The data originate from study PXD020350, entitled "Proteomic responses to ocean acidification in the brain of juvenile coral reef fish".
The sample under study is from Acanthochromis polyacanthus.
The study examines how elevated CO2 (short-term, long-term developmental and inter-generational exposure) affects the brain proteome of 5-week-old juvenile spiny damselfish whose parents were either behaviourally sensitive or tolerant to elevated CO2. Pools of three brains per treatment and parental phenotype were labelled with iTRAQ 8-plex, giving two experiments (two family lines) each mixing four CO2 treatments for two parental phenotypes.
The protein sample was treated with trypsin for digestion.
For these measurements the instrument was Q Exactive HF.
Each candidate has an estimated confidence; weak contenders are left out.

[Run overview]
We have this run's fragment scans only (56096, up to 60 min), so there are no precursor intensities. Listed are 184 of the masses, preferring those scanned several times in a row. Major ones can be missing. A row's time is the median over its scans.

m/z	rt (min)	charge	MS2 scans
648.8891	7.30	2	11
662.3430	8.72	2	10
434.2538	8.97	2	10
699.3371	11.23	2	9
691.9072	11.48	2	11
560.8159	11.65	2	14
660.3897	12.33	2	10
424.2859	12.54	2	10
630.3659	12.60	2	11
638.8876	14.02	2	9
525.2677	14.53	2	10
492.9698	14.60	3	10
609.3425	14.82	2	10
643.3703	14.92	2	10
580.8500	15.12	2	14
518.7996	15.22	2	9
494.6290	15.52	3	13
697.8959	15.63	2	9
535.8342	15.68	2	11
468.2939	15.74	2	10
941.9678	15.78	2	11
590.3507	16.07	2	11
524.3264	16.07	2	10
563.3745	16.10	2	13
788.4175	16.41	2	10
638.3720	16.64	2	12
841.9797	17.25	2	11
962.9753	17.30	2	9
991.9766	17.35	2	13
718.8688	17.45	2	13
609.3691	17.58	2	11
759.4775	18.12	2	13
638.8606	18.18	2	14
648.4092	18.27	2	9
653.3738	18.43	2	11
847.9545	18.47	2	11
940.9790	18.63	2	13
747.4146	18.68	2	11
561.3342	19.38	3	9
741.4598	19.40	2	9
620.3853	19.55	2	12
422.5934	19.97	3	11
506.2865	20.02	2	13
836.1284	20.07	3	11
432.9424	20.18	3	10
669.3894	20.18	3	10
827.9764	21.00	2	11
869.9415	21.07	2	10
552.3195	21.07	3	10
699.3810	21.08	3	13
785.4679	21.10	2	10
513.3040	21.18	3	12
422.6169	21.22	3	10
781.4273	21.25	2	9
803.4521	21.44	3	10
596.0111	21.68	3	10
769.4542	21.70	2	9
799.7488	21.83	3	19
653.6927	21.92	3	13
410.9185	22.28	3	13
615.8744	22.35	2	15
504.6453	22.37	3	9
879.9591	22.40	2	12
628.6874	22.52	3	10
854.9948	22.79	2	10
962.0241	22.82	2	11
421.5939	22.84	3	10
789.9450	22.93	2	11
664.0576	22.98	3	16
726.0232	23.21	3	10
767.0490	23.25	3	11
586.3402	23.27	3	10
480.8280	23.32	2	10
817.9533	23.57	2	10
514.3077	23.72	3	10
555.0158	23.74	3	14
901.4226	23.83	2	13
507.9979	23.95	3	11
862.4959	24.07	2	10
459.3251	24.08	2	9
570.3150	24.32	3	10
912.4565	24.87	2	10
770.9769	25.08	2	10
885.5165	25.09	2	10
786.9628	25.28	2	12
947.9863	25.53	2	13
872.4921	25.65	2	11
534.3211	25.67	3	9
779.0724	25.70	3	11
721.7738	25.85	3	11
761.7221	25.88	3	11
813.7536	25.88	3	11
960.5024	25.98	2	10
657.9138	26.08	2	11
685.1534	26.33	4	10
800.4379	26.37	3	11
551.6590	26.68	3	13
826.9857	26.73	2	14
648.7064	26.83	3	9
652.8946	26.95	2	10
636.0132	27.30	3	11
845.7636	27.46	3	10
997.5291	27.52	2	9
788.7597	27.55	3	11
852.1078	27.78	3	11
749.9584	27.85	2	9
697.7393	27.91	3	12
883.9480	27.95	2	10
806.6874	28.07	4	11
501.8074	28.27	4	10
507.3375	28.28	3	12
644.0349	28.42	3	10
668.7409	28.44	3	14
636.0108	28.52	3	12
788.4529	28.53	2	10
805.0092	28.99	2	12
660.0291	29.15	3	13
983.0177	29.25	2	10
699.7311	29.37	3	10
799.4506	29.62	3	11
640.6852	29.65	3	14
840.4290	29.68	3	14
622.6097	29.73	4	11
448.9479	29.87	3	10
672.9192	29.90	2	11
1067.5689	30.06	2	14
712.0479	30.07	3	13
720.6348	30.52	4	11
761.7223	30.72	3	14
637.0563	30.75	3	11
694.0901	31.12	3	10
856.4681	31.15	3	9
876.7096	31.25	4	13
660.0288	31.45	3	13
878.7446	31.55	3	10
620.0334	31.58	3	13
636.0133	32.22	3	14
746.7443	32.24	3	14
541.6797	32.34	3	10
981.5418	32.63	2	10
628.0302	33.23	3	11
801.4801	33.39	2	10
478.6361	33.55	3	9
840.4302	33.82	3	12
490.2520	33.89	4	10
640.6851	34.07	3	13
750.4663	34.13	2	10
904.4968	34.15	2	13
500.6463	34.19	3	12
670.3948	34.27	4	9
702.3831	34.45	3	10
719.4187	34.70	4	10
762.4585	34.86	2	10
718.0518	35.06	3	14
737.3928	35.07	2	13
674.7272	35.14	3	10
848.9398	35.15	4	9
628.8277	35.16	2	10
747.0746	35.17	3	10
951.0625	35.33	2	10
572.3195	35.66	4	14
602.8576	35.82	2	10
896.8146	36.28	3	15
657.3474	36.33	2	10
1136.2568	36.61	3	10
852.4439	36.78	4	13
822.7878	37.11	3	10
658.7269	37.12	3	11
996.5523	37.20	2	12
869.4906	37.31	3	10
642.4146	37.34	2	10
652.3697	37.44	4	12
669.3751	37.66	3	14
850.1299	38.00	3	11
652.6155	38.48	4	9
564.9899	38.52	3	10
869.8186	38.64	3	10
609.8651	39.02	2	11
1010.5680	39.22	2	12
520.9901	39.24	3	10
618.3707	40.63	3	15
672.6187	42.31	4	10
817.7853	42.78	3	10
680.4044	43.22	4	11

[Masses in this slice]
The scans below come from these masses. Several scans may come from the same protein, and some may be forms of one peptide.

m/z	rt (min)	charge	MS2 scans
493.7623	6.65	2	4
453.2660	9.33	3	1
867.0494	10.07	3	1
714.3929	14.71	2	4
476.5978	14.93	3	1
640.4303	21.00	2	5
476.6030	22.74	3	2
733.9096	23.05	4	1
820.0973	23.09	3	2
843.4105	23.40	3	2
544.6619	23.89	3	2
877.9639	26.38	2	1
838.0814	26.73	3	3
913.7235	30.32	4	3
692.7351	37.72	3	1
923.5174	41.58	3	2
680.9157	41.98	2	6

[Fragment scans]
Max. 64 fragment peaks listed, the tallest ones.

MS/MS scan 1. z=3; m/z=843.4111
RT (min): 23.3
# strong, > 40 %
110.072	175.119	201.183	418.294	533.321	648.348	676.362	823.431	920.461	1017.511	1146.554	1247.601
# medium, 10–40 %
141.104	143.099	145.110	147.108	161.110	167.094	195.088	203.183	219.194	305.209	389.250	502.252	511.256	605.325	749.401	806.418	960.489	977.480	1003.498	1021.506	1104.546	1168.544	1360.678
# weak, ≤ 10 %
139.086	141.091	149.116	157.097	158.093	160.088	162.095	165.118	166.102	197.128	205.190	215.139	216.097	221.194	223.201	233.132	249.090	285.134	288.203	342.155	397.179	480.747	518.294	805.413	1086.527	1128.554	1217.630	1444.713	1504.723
Putative IDs:
#1 (itraq8)-LDDTGNTM(ox)ITEGHFASETIR, 0.99
Source protein: Spectrin alpha chain, non-erythrocytic 1 (A0A3Q1EVZ1)
Ion assignments: [(823.431, "y(7)"), (110.072, "imm(H)"), (1017.511, "y(9)"), (676.362, "y(6)"), (1247.601, "y(11)"), (175.119, "y(1)"), (533.321, "b(2)"), (418.294, "b(1)"), (920.461, "b(6)"), (648.348, "b(3)"), (1146.554, "y(10)"), (960.489, "y(8)"), (605.325, "y(5)"), (1021.506, "b(7)"), (806.418, "b(5)"), (1003.498, "b(7)-H2O"), (389.250, "y(3)"), (1168.544, "b(8)"), (1104.546, "b(8)-CH4SO"), (195.088, "GH internal"), (1360.678, "y(12)"), (167.094, "GH-CO internal"), (749.401, "b(4)"), (518.294, "y(4)"), (215.139, "IT internal"), (285.134, "HF internal"), (288.203, "y(2)"), (249.090, "TM(ox) internal"), (158.093, "y(1)-NH3"), (1217.630, "b(9)-CH4SO"), (480.747, "y(8)++"), (216.097, "NT internal"), (197.128, "IT-H2O internal"), (805.413, "y(7)-H2O"), (342.155, "GHF internal")]

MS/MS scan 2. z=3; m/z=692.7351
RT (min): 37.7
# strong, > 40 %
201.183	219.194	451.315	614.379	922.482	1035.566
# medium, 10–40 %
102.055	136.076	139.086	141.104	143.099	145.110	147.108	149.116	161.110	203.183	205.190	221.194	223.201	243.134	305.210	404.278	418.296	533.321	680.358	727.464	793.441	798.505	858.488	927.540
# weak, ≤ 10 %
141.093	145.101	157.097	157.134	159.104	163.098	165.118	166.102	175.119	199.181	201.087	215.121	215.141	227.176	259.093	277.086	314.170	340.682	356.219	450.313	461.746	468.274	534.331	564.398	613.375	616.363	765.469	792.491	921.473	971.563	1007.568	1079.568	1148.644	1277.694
Putative IDs: unassigned

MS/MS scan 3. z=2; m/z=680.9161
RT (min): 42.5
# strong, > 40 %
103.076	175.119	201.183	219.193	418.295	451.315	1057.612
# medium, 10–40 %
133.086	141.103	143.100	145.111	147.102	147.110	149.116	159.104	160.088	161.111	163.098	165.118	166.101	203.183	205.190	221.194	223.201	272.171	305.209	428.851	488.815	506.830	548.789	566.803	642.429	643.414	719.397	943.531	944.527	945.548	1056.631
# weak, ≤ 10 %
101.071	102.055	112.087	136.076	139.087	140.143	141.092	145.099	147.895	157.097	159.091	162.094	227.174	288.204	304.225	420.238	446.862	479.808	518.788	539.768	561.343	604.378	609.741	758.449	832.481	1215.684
Putative IDs:
#1 (itraq8)-LWDLLLQR, 0.95
Source protein: Spectrin alpha chain, non-erythrocytic 1 (A0A3Q1EVZ1)
Ion assignments: [(175.119, "y(1)"), (418.295, "b(1)"), (943.531, "y(7)"), (305.209, "cleaved tag"), (642.429, "y(5)"), (719.397, "b(3)"), (832.481, "b(4)"), (112.087, "imm(R-NH3)"), (101.071, "imm(Q)"), (604.378, "b(2)"), (159.091, "imm(W)")]

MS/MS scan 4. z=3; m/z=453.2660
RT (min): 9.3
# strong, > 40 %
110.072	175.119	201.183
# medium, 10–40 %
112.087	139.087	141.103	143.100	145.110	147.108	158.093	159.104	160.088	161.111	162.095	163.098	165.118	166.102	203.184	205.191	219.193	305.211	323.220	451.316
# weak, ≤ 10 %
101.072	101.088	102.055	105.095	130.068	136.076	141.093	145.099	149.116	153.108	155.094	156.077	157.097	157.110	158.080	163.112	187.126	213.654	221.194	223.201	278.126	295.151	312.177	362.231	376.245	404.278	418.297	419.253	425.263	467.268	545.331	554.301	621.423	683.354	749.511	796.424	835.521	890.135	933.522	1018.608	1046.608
Putative IDs:
#1 (itraq8)-TRLEELHR, 0.99
Source protein: Spectrin alpha chain, non-erythrocytic 1 (A0A3Q1EVZ1)
Ion assignments: [(110.072, "imm(H)"), (175.119, "y(1)"), (305.211, "cleaved tag"), (112.087, "imm(R-NH3)"), (158.093, "y(1)-NH3"), (102.055, "imm(E)"), (933.522, "b(5)"), (312.177, "y(2)"), (425.263, "y(3)"), (1046.608, "b(6)"), (545.331, "b(2)-NH3"), (554.301, "y(4)"), (467.268, "b(5)++"), (796.424, "y(6)"), (295.151, "y(2)-NH3"), (683.354, "y(5)"), (157.110, "y(1)-H2O")]

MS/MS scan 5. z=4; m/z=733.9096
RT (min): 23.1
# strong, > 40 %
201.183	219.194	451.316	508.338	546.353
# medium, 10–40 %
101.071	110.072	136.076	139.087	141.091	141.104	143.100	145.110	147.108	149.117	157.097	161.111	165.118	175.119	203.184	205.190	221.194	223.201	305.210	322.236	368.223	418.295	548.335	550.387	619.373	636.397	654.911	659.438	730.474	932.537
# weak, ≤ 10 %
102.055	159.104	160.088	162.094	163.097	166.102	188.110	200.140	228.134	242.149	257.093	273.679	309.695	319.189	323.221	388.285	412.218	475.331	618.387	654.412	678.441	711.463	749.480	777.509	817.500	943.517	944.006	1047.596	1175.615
Putative IDs:
#1 (itraq8)-LQIASDENYK(itraq8)DPSNLQGK(itraq8), 0.99
Source protein: Spectrin alpha chain, non-erythrocytic 1 (A0A3Q1EVZ1)
Ion assignments: [(508.338, "y(2)"), (546.353, "b(2)"), (451.316, "y(1)"), (418.295, "b(1)"), (305.210, "cleaved tag"), (619.373, "y(3)-NH3"), (659.438, "b(3)"), (136.076, "imm(Y)"), (636.397, "y(3)"), (730.474, "b(4)"), (101.071, "imm(Q)"), (932.537, "b(6)"), (412.218, "PSNL internal"), (618.387, "y(3)-H2O"), (1175.615, "b(8)"), (749.480, "y(4)"), (102.055, "imm(E)"), (817.500, "b(5)"), (1047.596, "y(7)")]

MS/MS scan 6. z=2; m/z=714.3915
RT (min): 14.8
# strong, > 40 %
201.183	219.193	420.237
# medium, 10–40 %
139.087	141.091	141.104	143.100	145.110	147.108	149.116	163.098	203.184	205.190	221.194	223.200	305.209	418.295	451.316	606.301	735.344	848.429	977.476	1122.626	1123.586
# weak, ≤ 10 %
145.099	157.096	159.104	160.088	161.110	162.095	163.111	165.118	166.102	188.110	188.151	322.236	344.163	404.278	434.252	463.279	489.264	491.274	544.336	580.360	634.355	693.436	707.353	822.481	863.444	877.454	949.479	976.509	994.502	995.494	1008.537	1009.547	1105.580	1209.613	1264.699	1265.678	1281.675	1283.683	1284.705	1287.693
Putative IDs:
#1 (itraq8)-DADELEK(itraq8), 0.99
Source protein: Spectrin alpha chain, non-erythrocytic 1 (A0A3Q1EVZ1)
Ion assignments: [(420.237, "b(1)"), (451.316, "y(1)"), (606.301, "b(3)"), (305.209, "cleaved tag"), (735.344, "b(4)"), (977.476, "b(6)"), (848.429, "b(5)"), (491.274, "b(2)"), (580.360, "y(2)"), (822.481, "y(4)"), (1009.547, "y(6) isotope"), (1008.537, "y(6)"), (463.279, "a(2)"), (693.436, "y(3)"), (949.479, "a(6)")]

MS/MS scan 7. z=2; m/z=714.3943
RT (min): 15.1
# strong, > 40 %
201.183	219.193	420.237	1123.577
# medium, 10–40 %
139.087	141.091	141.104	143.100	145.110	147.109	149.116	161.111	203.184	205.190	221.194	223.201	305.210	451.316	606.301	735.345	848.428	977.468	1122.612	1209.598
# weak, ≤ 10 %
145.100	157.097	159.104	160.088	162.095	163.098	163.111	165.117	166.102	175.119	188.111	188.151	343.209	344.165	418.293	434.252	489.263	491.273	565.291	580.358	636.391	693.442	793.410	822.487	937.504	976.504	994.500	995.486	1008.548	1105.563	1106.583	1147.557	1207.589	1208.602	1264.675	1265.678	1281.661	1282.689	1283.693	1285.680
Same precursor as scan 6 and at about the same time. Recurring here: scan 6's b(4), b(5), b(6), y(1), y(2), y(3), y(4) and y(6).
Putative IDs:
#1 (itraq8)-DADELEK(itraq8), 0.99
Source protein: Spectrin alpha chain, non-erythrocytic 1 (A0A3Q1EVZ1)
Ion assignments: [(420.237, "b(1)"), (451.316, "y(1)"), (606.301, "b(3)"), (735.345, "b(4)"), (305.210, "cleaved tag"), (977.468, "b(6)"), (848.428, "b(5)"), (491.273, "b(2)"), (580.358, "y(2)"), (1008.548, "y(6)"), (822.487, "y(4)"), (693.442, "y(3)"), (937.504, "y(5)")]

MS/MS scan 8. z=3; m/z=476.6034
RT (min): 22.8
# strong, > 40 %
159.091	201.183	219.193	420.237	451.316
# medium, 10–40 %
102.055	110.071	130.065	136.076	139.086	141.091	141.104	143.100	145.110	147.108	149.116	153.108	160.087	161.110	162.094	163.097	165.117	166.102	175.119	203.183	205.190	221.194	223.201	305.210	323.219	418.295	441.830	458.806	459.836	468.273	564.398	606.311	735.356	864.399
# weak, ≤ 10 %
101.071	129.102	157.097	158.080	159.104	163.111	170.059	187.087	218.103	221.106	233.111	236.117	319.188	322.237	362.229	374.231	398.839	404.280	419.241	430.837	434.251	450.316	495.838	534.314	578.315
The same neutral mass as scan 7, in a different charge state, but 8 min later. Shared peaks include scan 7's b(1), b(3), b(4) and y(1).
Putative IDs:
#1 (itraq8)-DADELEK(itraq8), 0.50
Source protein: Spectrin alpha chain, non-erythrocytic 1 (A0A3Q1EVZ1), if the peptide is right
Ion assignments: [(451.316, "y(1)"), (420.237, "b(1)"), (102.055, "imm(E)"), (735.356, "b(4)"), (606.311, "b(3)"), (578.315, "a(3)")]

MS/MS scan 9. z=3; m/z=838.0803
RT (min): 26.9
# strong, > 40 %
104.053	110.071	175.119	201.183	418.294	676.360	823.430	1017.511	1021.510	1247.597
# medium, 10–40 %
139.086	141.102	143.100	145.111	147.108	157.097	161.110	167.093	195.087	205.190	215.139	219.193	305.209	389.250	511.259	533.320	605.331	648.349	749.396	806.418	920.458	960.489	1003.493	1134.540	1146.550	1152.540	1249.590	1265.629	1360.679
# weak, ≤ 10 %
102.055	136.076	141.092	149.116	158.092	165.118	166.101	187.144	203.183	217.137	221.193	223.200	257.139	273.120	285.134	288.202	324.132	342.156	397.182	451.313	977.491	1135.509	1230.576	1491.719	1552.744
Compared with scan 1, the neutral mass is about 15.99 Da lighter. Recurring here: scan 1's y(5), y(6), y(7), y(8), y(9), y(10), y(11) and y(12). Moved by the same mass: scan 1's b(8) to 1152.540.
Putative IDs:
#1 (itraq8)-LDDTGNTMITEGHFASETIR, 0.99
Source protein: Spectrin alpha chain, non-erythrocytic 1 (A0A3Q1EVZ1)
Ion assignments: [(110.071, "imm(H)"), (823.430, "y(7)"), (104.053, "imm(M)"), (1247.597, "y(11)"), (676.360, "y(6)"), (1017.511, "y(9)"), (175.119, "y(1)"), (418.294, "b(1)"), (1021.510, "b(7)"), (920.458, "b(6)"), (533.320, "b(2)"), (648.349, "b(3)"), (1003.493, "b(7)-H2O"), (1146.550, "y(10)"), (1152.540, "b(8)"), (1360.679, "y(12)"), (960.489, "y(8)"), (806.418, "b(5)"), (605.331, "y(5)"), (389.250, "y(3)"), (305.209, "cleaved tag"), (167.093, "GH-CO internal"), (195.087, "GH internal"), (1265.629, "b(9)"), (1134.540, "b(8)-H2O"), (215.139, "IT internal"), (749.396, "b(4)"), (288.202, "y(2)"), (1491.719, "y(13)"), (285.134, "HF internal"), (257.139, "HF-CO internal"), (102.055, "imm(E)"), (342.156, "GHF internal"), (1552.744, "b(12)"), (1135.509, "b(8)-NH3"), (158.092, "y(1)-NH3"), (273.120, "TGN internal"), (1230.576, "y(11)-NH3"), (324.132, "EGH internal"), (187.144, "IT-CO internal")]

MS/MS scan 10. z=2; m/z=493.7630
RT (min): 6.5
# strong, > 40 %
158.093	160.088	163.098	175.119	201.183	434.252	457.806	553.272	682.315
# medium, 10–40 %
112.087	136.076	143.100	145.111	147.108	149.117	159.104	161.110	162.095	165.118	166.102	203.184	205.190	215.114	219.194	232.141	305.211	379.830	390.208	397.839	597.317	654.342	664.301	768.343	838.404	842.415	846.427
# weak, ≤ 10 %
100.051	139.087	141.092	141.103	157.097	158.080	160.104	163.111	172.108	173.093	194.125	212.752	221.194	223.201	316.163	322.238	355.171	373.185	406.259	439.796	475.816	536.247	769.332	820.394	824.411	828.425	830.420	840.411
Putative IDs: no confident match

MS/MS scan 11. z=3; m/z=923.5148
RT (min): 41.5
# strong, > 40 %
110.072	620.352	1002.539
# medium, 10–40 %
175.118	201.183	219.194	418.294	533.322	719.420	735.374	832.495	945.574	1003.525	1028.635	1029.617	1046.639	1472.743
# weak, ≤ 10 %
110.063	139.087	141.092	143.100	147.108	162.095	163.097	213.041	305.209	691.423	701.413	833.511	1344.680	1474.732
Putative IDs: unknown

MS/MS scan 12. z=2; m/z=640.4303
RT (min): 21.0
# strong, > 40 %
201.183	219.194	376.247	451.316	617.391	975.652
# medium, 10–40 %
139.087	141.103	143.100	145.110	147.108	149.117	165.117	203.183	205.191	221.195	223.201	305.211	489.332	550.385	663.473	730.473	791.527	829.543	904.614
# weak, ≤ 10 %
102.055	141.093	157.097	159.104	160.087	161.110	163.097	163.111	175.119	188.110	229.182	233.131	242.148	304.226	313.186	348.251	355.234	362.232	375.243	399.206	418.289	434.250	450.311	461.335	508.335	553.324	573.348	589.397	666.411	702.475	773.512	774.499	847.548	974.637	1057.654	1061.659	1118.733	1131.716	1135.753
Putative IDs:
#1 (itraq8)-ALAGLVK(itraq8), 0.55
#2 (itraq8)-ALAGVLK(itraq8), 0.10
The peaks leave doubt about the order of one residue pair.
Ion assignments for the first candidate: [(376.247, "b(1)"), (451.316, "y(1)"), (617.391, "b(4)"), (489.332, "b(2)"), (730.473, "b(5)"), (550.385, "y(2)"), (305.211, "cleaved tag"), (829.543, "b(6)"), (904.614, "y(6)"), (663.473, "y(3)"), (791.527, "y(5)"), (348.251, "a(1)"), (461.335, "a(2)"), (242.148, "LAG internal"), (774.499, "y(5)-NH3"), (589.397, "a(4)"), (702.475, "y(4)-H2O"), (355.234, "LAGL internal")]

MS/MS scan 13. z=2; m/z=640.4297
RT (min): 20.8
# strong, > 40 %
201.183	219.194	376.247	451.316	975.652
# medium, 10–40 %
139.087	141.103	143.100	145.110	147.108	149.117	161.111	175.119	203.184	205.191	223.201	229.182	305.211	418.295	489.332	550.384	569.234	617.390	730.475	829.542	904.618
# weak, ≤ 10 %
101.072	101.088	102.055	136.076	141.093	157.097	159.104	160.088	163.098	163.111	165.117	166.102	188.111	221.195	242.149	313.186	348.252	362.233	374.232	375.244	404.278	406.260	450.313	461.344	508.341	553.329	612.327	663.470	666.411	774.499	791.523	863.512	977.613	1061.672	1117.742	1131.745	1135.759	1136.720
Putative IDs:
#1 (itraq8)-ALAGLVK(itraq8), 0.55
#2 (itraq8)-ALAGVLK(itraq8), 0.20
The peaks leave doubt about the order of one residue pair.
Ion assignments for the first candidate: [(376.247, "b(1)"), (451.316, "y(1)"), (489.332, "b(2)"), (617.390, "b(4)"), (305.211, "cleaved tag"), (730.475, "b(5)"), (829.542, "b(6)"), (550.384, "y(2)"), (904.618, "y(6)"), (663.470, "y(3)"), (791.523, "y(5)"), (774.499, "y(5)-NH3"), (348.252, "a(1)"), (242.149, "LAG internal")]

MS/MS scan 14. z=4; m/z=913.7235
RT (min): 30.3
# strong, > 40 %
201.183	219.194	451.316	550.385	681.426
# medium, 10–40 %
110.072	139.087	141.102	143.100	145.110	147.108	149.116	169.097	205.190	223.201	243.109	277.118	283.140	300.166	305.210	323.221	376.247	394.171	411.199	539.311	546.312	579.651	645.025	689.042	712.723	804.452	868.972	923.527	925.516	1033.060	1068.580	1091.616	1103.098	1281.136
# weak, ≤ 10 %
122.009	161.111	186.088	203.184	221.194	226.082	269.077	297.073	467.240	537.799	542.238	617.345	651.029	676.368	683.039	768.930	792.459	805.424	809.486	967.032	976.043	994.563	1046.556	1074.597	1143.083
Putative IDs: no reliable match

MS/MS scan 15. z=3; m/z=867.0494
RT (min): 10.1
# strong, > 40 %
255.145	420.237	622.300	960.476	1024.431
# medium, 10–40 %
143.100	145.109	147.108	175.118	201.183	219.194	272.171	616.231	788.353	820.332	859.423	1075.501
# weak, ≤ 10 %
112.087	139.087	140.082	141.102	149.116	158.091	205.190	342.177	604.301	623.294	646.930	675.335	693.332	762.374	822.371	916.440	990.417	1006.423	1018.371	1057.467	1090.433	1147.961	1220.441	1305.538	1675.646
Putative IDs:
#1 (itraq8)-DSDAESDGGRDDDTPSASASSPR, 0.99
Source protein: MTCL family member 3a (A0A3Q1EX84)
Ion assignments: [(960.476, "y(10)"), (420.237, "b(1)"), (1024.431, "b(7)"), (622.300, "b(3)"), (255.145, "y(2)-NH3"), (859.423, "y(9)"), (1075.501, "y(11)"), (788.353, "y(16)++"), (820.332, "b(13)++"), (272.171, "y(2)"), (175.118, "y(1)"), (693.332, "b(4)"), (604.301, "y(6)"), (1305.538, "y(13)"), (1090.433, "y(22)++"), (158.091, "y(1)-NH3"), (822.371, "b(5)"), (1006.423, "b(7)-H2O"), (675.335, "y(7)"), (342.177, "y(3)-NH3"), (762.374, "y(8)"), (112.087, "imm(R-NH3)")]

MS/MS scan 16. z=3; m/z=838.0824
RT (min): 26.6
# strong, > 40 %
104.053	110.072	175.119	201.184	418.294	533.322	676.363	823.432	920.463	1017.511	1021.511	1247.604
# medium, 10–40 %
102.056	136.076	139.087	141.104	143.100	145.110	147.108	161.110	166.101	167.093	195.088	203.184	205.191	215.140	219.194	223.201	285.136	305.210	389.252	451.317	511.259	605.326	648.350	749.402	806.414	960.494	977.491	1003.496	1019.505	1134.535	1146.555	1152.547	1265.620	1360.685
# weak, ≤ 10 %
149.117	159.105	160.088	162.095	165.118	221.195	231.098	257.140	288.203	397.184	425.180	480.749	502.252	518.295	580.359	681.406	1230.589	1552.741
The same precursor as scan 9 and at about the same time. Shared peaks include scan 9's y(5), y(6), y(7), y(8), y(9), y(10), y(11) and y(12).
Putative IDs:
#1 (itraq8)-LDDTGNTMITEGHFASETIR, 0.99
Source protein: Spectrin alpha chain, non-erythrocytic 1 (A0A3Q1EVZ1)
Ion assignments: [(110.072, "imm(H)"), (823.432, "y(7)"), (1247.604, "y(11)"), (1017.511, "y(9)"), (104.053, "imm(M)"), (676.363, "y(6)"), (175.119, "y(1)"), (418.294, "b(1)"), (1021.511, "b(7)"), (920.463, "b(6)"), (533.322, "b(2)"), (1146.555, "y(10)"), (648.350, "b(3)"), (1152.547, "b(8)"), (1003.496, "b(7)-H2O"), (960.494, "y(8)"), (806.414, "b(5)"), (195.088, "GH internal"), (1360.685, "y(12)"), (605.326, "y(5)"), (389.252, "y(3)"), (167.093, "GH-CO internal"), (749.402, "b(4)"), (1134.535, "b(8)-H2O"), (285.136, "HF internal"), (102.056, "imm(E)"), (215.140, "IT internal"), (518.295, "y(4)"), (1552.741, "b(12)"), (288.203, "y(2)"), (480.749, "y(8)++"), (231.098, "TE internal"), (425.180, "TEGH internal"), (257.140, "HF-CO internal")]

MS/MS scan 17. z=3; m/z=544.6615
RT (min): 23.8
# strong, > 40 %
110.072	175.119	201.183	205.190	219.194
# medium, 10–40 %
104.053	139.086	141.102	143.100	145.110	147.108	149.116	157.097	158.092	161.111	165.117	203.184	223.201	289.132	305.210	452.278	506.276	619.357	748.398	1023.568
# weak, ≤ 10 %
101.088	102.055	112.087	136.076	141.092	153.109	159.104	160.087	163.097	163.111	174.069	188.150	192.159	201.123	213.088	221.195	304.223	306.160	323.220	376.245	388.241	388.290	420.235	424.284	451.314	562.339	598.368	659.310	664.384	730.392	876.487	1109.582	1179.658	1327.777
Putative IDs:
#1 (itraq8)-FK(itraq8)ELSIMR, 0.99
Source protein: Spectrin alpha chain, non-erythrocytic 1 (A0A3Q1EVZ1)
Ion assignments: [(175.119, "y(1)"), (289.132, "y(2)-NH3"), (305.210, "cleaved tag"), (452.278, "b(1)"), (158.092, "y(1)-NH3"), (748.398, "y(6)"), (619.357, "y(5)"), (506.276, "y(4)"), (104.053, "imm(M)"), (112.087, "imm(R-NH3)"), (306.160, "y(2)"), (102.055, "imm(E)"), (424.284, "a(1)"), (730.392, "y(6)-H2O"), (598.368, "b(5)-H2O++")]

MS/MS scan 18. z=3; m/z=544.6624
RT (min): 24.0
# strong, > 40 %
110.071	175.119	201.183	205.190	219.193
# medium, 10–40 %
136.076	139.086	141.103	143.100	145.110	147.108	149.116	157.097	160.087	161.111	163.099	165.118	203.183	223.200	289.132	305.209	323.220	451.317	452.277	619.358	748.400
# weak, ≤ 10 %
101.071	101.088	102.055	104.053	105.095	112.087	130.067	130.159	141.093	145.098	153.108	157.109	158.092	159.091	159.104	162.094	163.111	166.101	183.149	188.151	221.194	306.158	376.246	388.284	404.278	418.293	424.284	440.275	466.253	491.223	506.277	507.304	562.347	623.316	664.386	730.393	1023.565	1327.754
Same precursor as scan 17 and at about the same time. Recurring here: that scan's b(1), y(1), y(2), y(4), y(5) and y(6).
Putative IDs:
#1 (itraq8)-FK(itraq8)ELSIMR, 0.99
Source protein: Spectrin alpha chain, non-erythrocytic 1 (A0A3Q1EVZ1)
Ion assignments: [(175.119, "y(1)"), (619.358, "y(5)"), (748.400, "y(6)"), (452.277, "b(1)"), (289.132, "y(2)-NH3"), (104.053, "imm(M)"), (506.277, "y(4)"), (158.092, "y(1)-NH3"), (112.087, "imm(R-NH3)"), (102.055, "imm(E)"), (306.158, "y(2)"), (424.284, "a(1)"), (730.393, "y(6)-H2O"), (157.109, "y(1)-H2O")]

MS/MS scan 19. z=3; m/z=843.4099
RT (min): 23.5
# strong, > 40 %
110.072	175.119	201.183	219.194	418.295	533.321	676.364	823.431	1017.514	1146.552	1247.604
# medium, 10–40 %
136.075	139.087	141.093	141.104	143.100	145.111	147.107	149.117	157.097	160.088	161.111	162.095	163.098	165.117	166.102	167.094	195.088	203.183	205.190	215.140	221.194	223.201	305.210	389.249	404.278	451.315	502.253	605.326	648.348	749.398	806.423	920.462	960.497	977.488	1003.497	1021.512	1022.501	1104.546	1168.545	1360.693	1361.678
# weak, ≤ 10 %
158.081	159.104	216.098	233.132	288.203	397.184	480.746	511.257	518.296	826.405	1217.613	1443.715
The same precursor as scan 1 and at about the same time. Recurring here: scan 1's y(6), y(7), y(8), y(8)++, y(9), y(10), y(11) and y(12).
Putative IDs:
#1 (itraq8)-LDDTGNTM(ox)ITEGHFASETIR, 0.99
Source protein: Spectrin alpha chain, non-erythrocytic 1 (A0A3Q1EVZ1)
Ion assignments: [(823.431, "y(7)"), (110.072, "imm(H)"), (1017.514, "y(9)"), (676.364, "y(6)"), (175.119, "y(1)"), (1247.604, "y(11)"), (418.295, "b(1)"), (1146.552, "y(10)"), (533.321, "b(2)"), (648.348, "b(3)"), (920.462, "b(6)"), (605.326, "y(5)"), (960.497, "y(8)"), (1021.512, "b(7)"), (806.423, "b(5)"), (389.249, "y(3)"), (1360.693, "y(12)"), (195.088, "GH internal"), (1104.546, "b(8)-CH4SO"), (167.094, "GH-CO internal"), (1003.497, "b(7)-H2O"), (749.398, "b(4)"), (1168.545, "b(8)"), (215.140, "IT internal"), (1443.715, "y(13)-CH4SO"), (288.203, "y(2)"), (480.746, "y(8)++"), (518.296, "y(4)"), (216.098, "NT internal")]

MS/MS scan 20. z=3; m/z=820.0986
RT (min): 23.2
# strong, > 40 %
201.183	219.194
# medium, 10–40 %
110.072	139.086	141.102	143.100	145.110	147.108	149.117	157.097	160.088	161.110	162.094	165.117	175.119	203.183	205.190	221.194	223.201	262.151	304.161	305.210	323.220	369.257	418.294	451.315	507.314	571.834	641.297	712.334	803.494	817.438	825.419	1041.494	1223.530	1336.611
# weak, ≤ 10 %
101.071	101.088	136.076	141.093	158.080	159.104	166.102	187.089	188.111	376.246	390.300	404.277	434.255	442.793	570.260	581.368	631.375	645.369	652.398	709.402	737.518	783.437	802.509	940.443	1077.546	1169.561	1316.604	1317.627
Putative IDs:
#1 (itraq8)-K(itraq8)FEEFQTDLAAHEER, 0.99
Source protein: Spectrin alpha chain, non-erythrocytic 1 (A0A3Q1EVZ1)
Ion assignments: [(175.119, "y(1)"), (110.072, "imm(H)"), (305.210, "cleaved tag"), (304.161, "y(2)"), (825.419, "y(7)"), (369.257, "b(1)++"), (571.834, "b(4)++"), (507.314, "b(3)++"), (817.438, "b(8)++"), (712.334, "y(6)"), (1041.494, "y(9)"), (641.297, "y(5)"), (709.402, "b(6)++"), (570.260, "y(4)"), (940.443, "y(8)"), (645.369, "b(5)++"), (1169.561, "y(10)"), (101.071, "imm(Q)"), (1316.604, "y(11)"), (442.793, "b(2)++"), (737.518, "b(1)")]

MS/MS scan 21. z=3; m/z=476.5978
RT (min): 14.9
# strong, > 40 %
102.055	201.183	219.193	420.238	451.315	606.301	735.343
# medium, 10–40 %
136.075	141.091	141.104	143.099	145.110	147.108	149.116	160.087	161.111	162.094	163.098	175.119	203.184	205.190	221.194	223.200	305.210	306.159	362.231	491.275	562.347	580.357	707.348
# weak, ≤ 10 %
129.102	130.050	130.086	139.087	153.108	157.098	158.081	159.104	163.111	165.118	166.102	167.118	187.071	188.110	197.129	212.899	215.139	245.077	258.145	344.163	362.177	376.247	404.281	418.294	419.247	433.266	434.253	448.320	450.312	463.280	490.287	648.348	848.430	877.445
The same neutral mass as scan 7, in a different charge state and at about the same time. Recurring here: scan 7's b(1), b(2), b(3), b(4), b(5), y(1) and y(2).
Putative IDs:
#1 (itraq8)-DADELEK(itraq8), 0.99
Source protein: Spectrin alpha chain, non-erythrocytic 1 (A0A3Q1EVZ1)
Ion assignments: [(451.315, "y(1)"), (606.301, "b(3)"), (735.343, "b(4)"), (102.055, "imm(E)"), (420.238, "b(1)"), (580.357, "y(2)"), (305.210, "cleaved tag"), (562.347, "y(2)-H2O"), (707.348, "a(4)"), (491.275, "b(2)"), (848.430, "b(5)"), (463.280, "a(2)")]

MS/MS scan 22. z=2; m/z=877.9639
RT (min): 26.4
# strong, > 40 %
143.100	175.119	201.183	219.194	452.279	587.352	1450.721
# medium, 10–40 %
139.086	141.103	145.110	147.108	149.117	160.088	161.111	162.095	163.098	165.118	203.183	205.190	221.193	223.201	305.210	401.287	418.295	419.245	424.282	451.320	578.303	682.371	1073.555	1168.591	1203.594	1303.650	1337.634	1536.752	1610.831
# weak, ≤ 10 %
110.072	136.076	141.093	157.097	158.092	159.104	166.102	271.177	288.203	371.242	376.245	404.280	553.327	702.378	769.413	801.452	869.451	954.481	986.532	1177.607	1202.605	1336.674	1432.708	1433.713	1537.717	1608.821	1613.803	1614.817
Putative IDs:
#1 (itraq8)-FTESGQVDGELLR, 0.99
Source protein: MTCL family member 3a (A0A3Q1EX84)
Ion assignments: [(587.352, "y(5)"), (1450.721, "b(11)-NH3"), (175.119, "y(1)"), (452.279, "b(1)"), (1303.650, "y(12)"), (424.282, "a(1)"), (1073.555, "y(10)"), (401.287, "y(3)"), (1168.591, "b(8)"), (682.371, "b(3)"), (1337.634, "b(10)-NH3"), (158.092, "y(1)-NH3"), (1202.605, "y(11)"), (869.451, "parent-NH3++"), (954.481, "b(6)"), (271.177, "y(2)-NH3"), (288.203, "y(2)"), (769.413, "b(4)"), (986.532, "y(9)"), (801.452, "y(7)"), (553.327, "b(2)"), (702.378, "y(6)")]

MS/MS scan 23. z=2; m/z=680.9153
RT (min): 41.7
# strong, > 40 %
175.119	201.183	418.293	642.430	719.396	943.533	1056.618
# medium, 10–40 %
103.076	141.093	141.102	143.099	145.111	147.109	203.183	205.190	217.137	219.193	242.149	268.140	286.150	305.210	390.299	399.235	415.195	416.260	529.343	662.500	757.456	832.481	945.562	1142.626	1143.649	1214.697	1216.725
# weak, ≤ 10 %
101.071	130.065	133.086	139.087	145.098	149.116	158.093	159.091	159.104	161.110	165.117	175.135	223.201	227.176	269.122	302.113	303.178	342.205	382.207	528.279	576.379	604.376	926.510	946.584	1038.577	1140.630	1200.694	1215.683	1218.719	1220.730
The same precursor as scan 3. The peaks in common include that scan's b(1), b(2), b(3), b(4), y(1), y(5) and y(7).
Putative IDs:
#1 (itraq8)-LWDLLLQR, 0.99
Source protein: Spectrin alpha chain, non-erythrocytic 1 (A0A3Q1EVZ1)
Ion assignments: [(642.430, "y(5)"), (175.119, "y(1)"), (418.293, "b(1)"), (943.533, "y(7)"), (719.396, "b(3)"), (757.456, "y(6)"), (305.210, "cleaved tag"), (945.562, "b(5)"), (286.150, "y(2)-NH3"), (832.481, "b(4)"), (390.299, "a(1)"), (415.195, "WDL internal"), (242.149, "LQ internal"), (399.235, "y(3)-NH3"), (416.260, "y(3)"), (529.343, "y(4)"), (302.113, "WD internal"), (101.071, "imm(Q)"), (158.093, "y(1)-NH3"), (303.178, "y(2)"), (576.379, "a(2)"), (159.091, "imm(W)"), (528.279, "WDLL internal"), (604.376, "b(2)"), (227.176, "LL internal"), (926.510, "y(7)-NH3")]

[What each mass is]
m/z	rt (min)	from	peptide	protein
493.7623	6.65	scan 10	unknown	-
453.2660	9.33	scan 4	(itraq8)-TRLEELHR	Spectrin alpha chain, non-erythrocytic 1 (A0A3Q1EVZ1)
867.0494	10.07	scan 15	(itraq8)-DSDAESDGGRDDDTPSASASSPR	MTCL family member 3a (A0A3Q1EX84)
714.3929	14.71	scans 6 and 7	(itraq8)-DADELEK(itraq8)	Spectrin alpha chain, non-erythrocytic 1 (A0A3Q1EVZ1)
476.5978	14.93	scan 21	(itraq8)-DADELEK(itraq8)	Spectrin alpha chain, non-erythrocytic 1 (A0A3Q1EVZ1)
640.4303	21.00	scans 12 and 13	(itraq8)-ALAGLVK(itraq8) (uncertain)	-
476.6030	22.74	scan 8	(itraq8)-DADELEK(itraq8) (uncertain)	Spectrin alpha chain, non-erythrocytic 1 (A0A3Q1EVZ1), if the peptide is right
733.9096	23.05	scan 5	(itraq8)-LQIASDENYK(itraq8)DPSNLQGK(itraq8)	Spectrin alpha chain, non-erythrocytic 1 (A0A3Q1EVZ1)
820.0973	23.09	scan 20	(itraq8)-K(itraq8)FEEFQTDLAAHEER	Spectrin alpha chain, non-erythrocytic 1 (A0A3Q1EVZ1)
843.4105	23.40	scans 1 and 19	(itraq8)-LDDTGNTM(ox)ITEGHFASETIR	Spectrin alpha chain, non-erythrocytic 1 (A0A3Q1EVZ1)
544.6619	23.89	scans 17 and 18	(itraq8)-FK(itraq8)ELSIMR	Spectrin alpha chain, non-erythrocytic 1 (A0A3Q1EVZ1)
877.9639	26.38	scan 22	(itraq8)-FTESGQVDGELLR	MTCL family member 3a (A0A3Q1EX84)
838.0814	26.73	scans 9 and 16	(itraq8)-LDDTGNTMITEGHFASETIR	Spectrin alpha chain, non-erythrocytic 1 (A0A3Q1EVZ1)
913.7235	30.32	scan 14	unknown	-
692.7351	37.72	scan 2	unknown	-
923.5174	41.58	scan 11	unknown	-
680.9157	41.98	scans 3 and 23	(itraq8)-LWDLLLQR	Spectrin alpha chain, non-erythrocytic 1 (A0A3Q1EVZ1)

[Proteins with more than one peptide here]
- Scans 1, 3, 4, 5, 6, 7, 9, 16, 17, 18, 19, 20, 21 and 23: 7 peptides of Spectrin alpha chain, non-erythrocytic 1 (A0A3Q1EVZ1). These scans cover residues 29-36, 52-58, 64-81, 102-137 and 190-204 of its 2348 residues. Scan 8 may belong here too.
- Scans 15 and 22: 2 peptides of MTCL family member 3a (A0A3Q1EX84). These scans cover residues 308-320 and 647-669 of its 859 residues.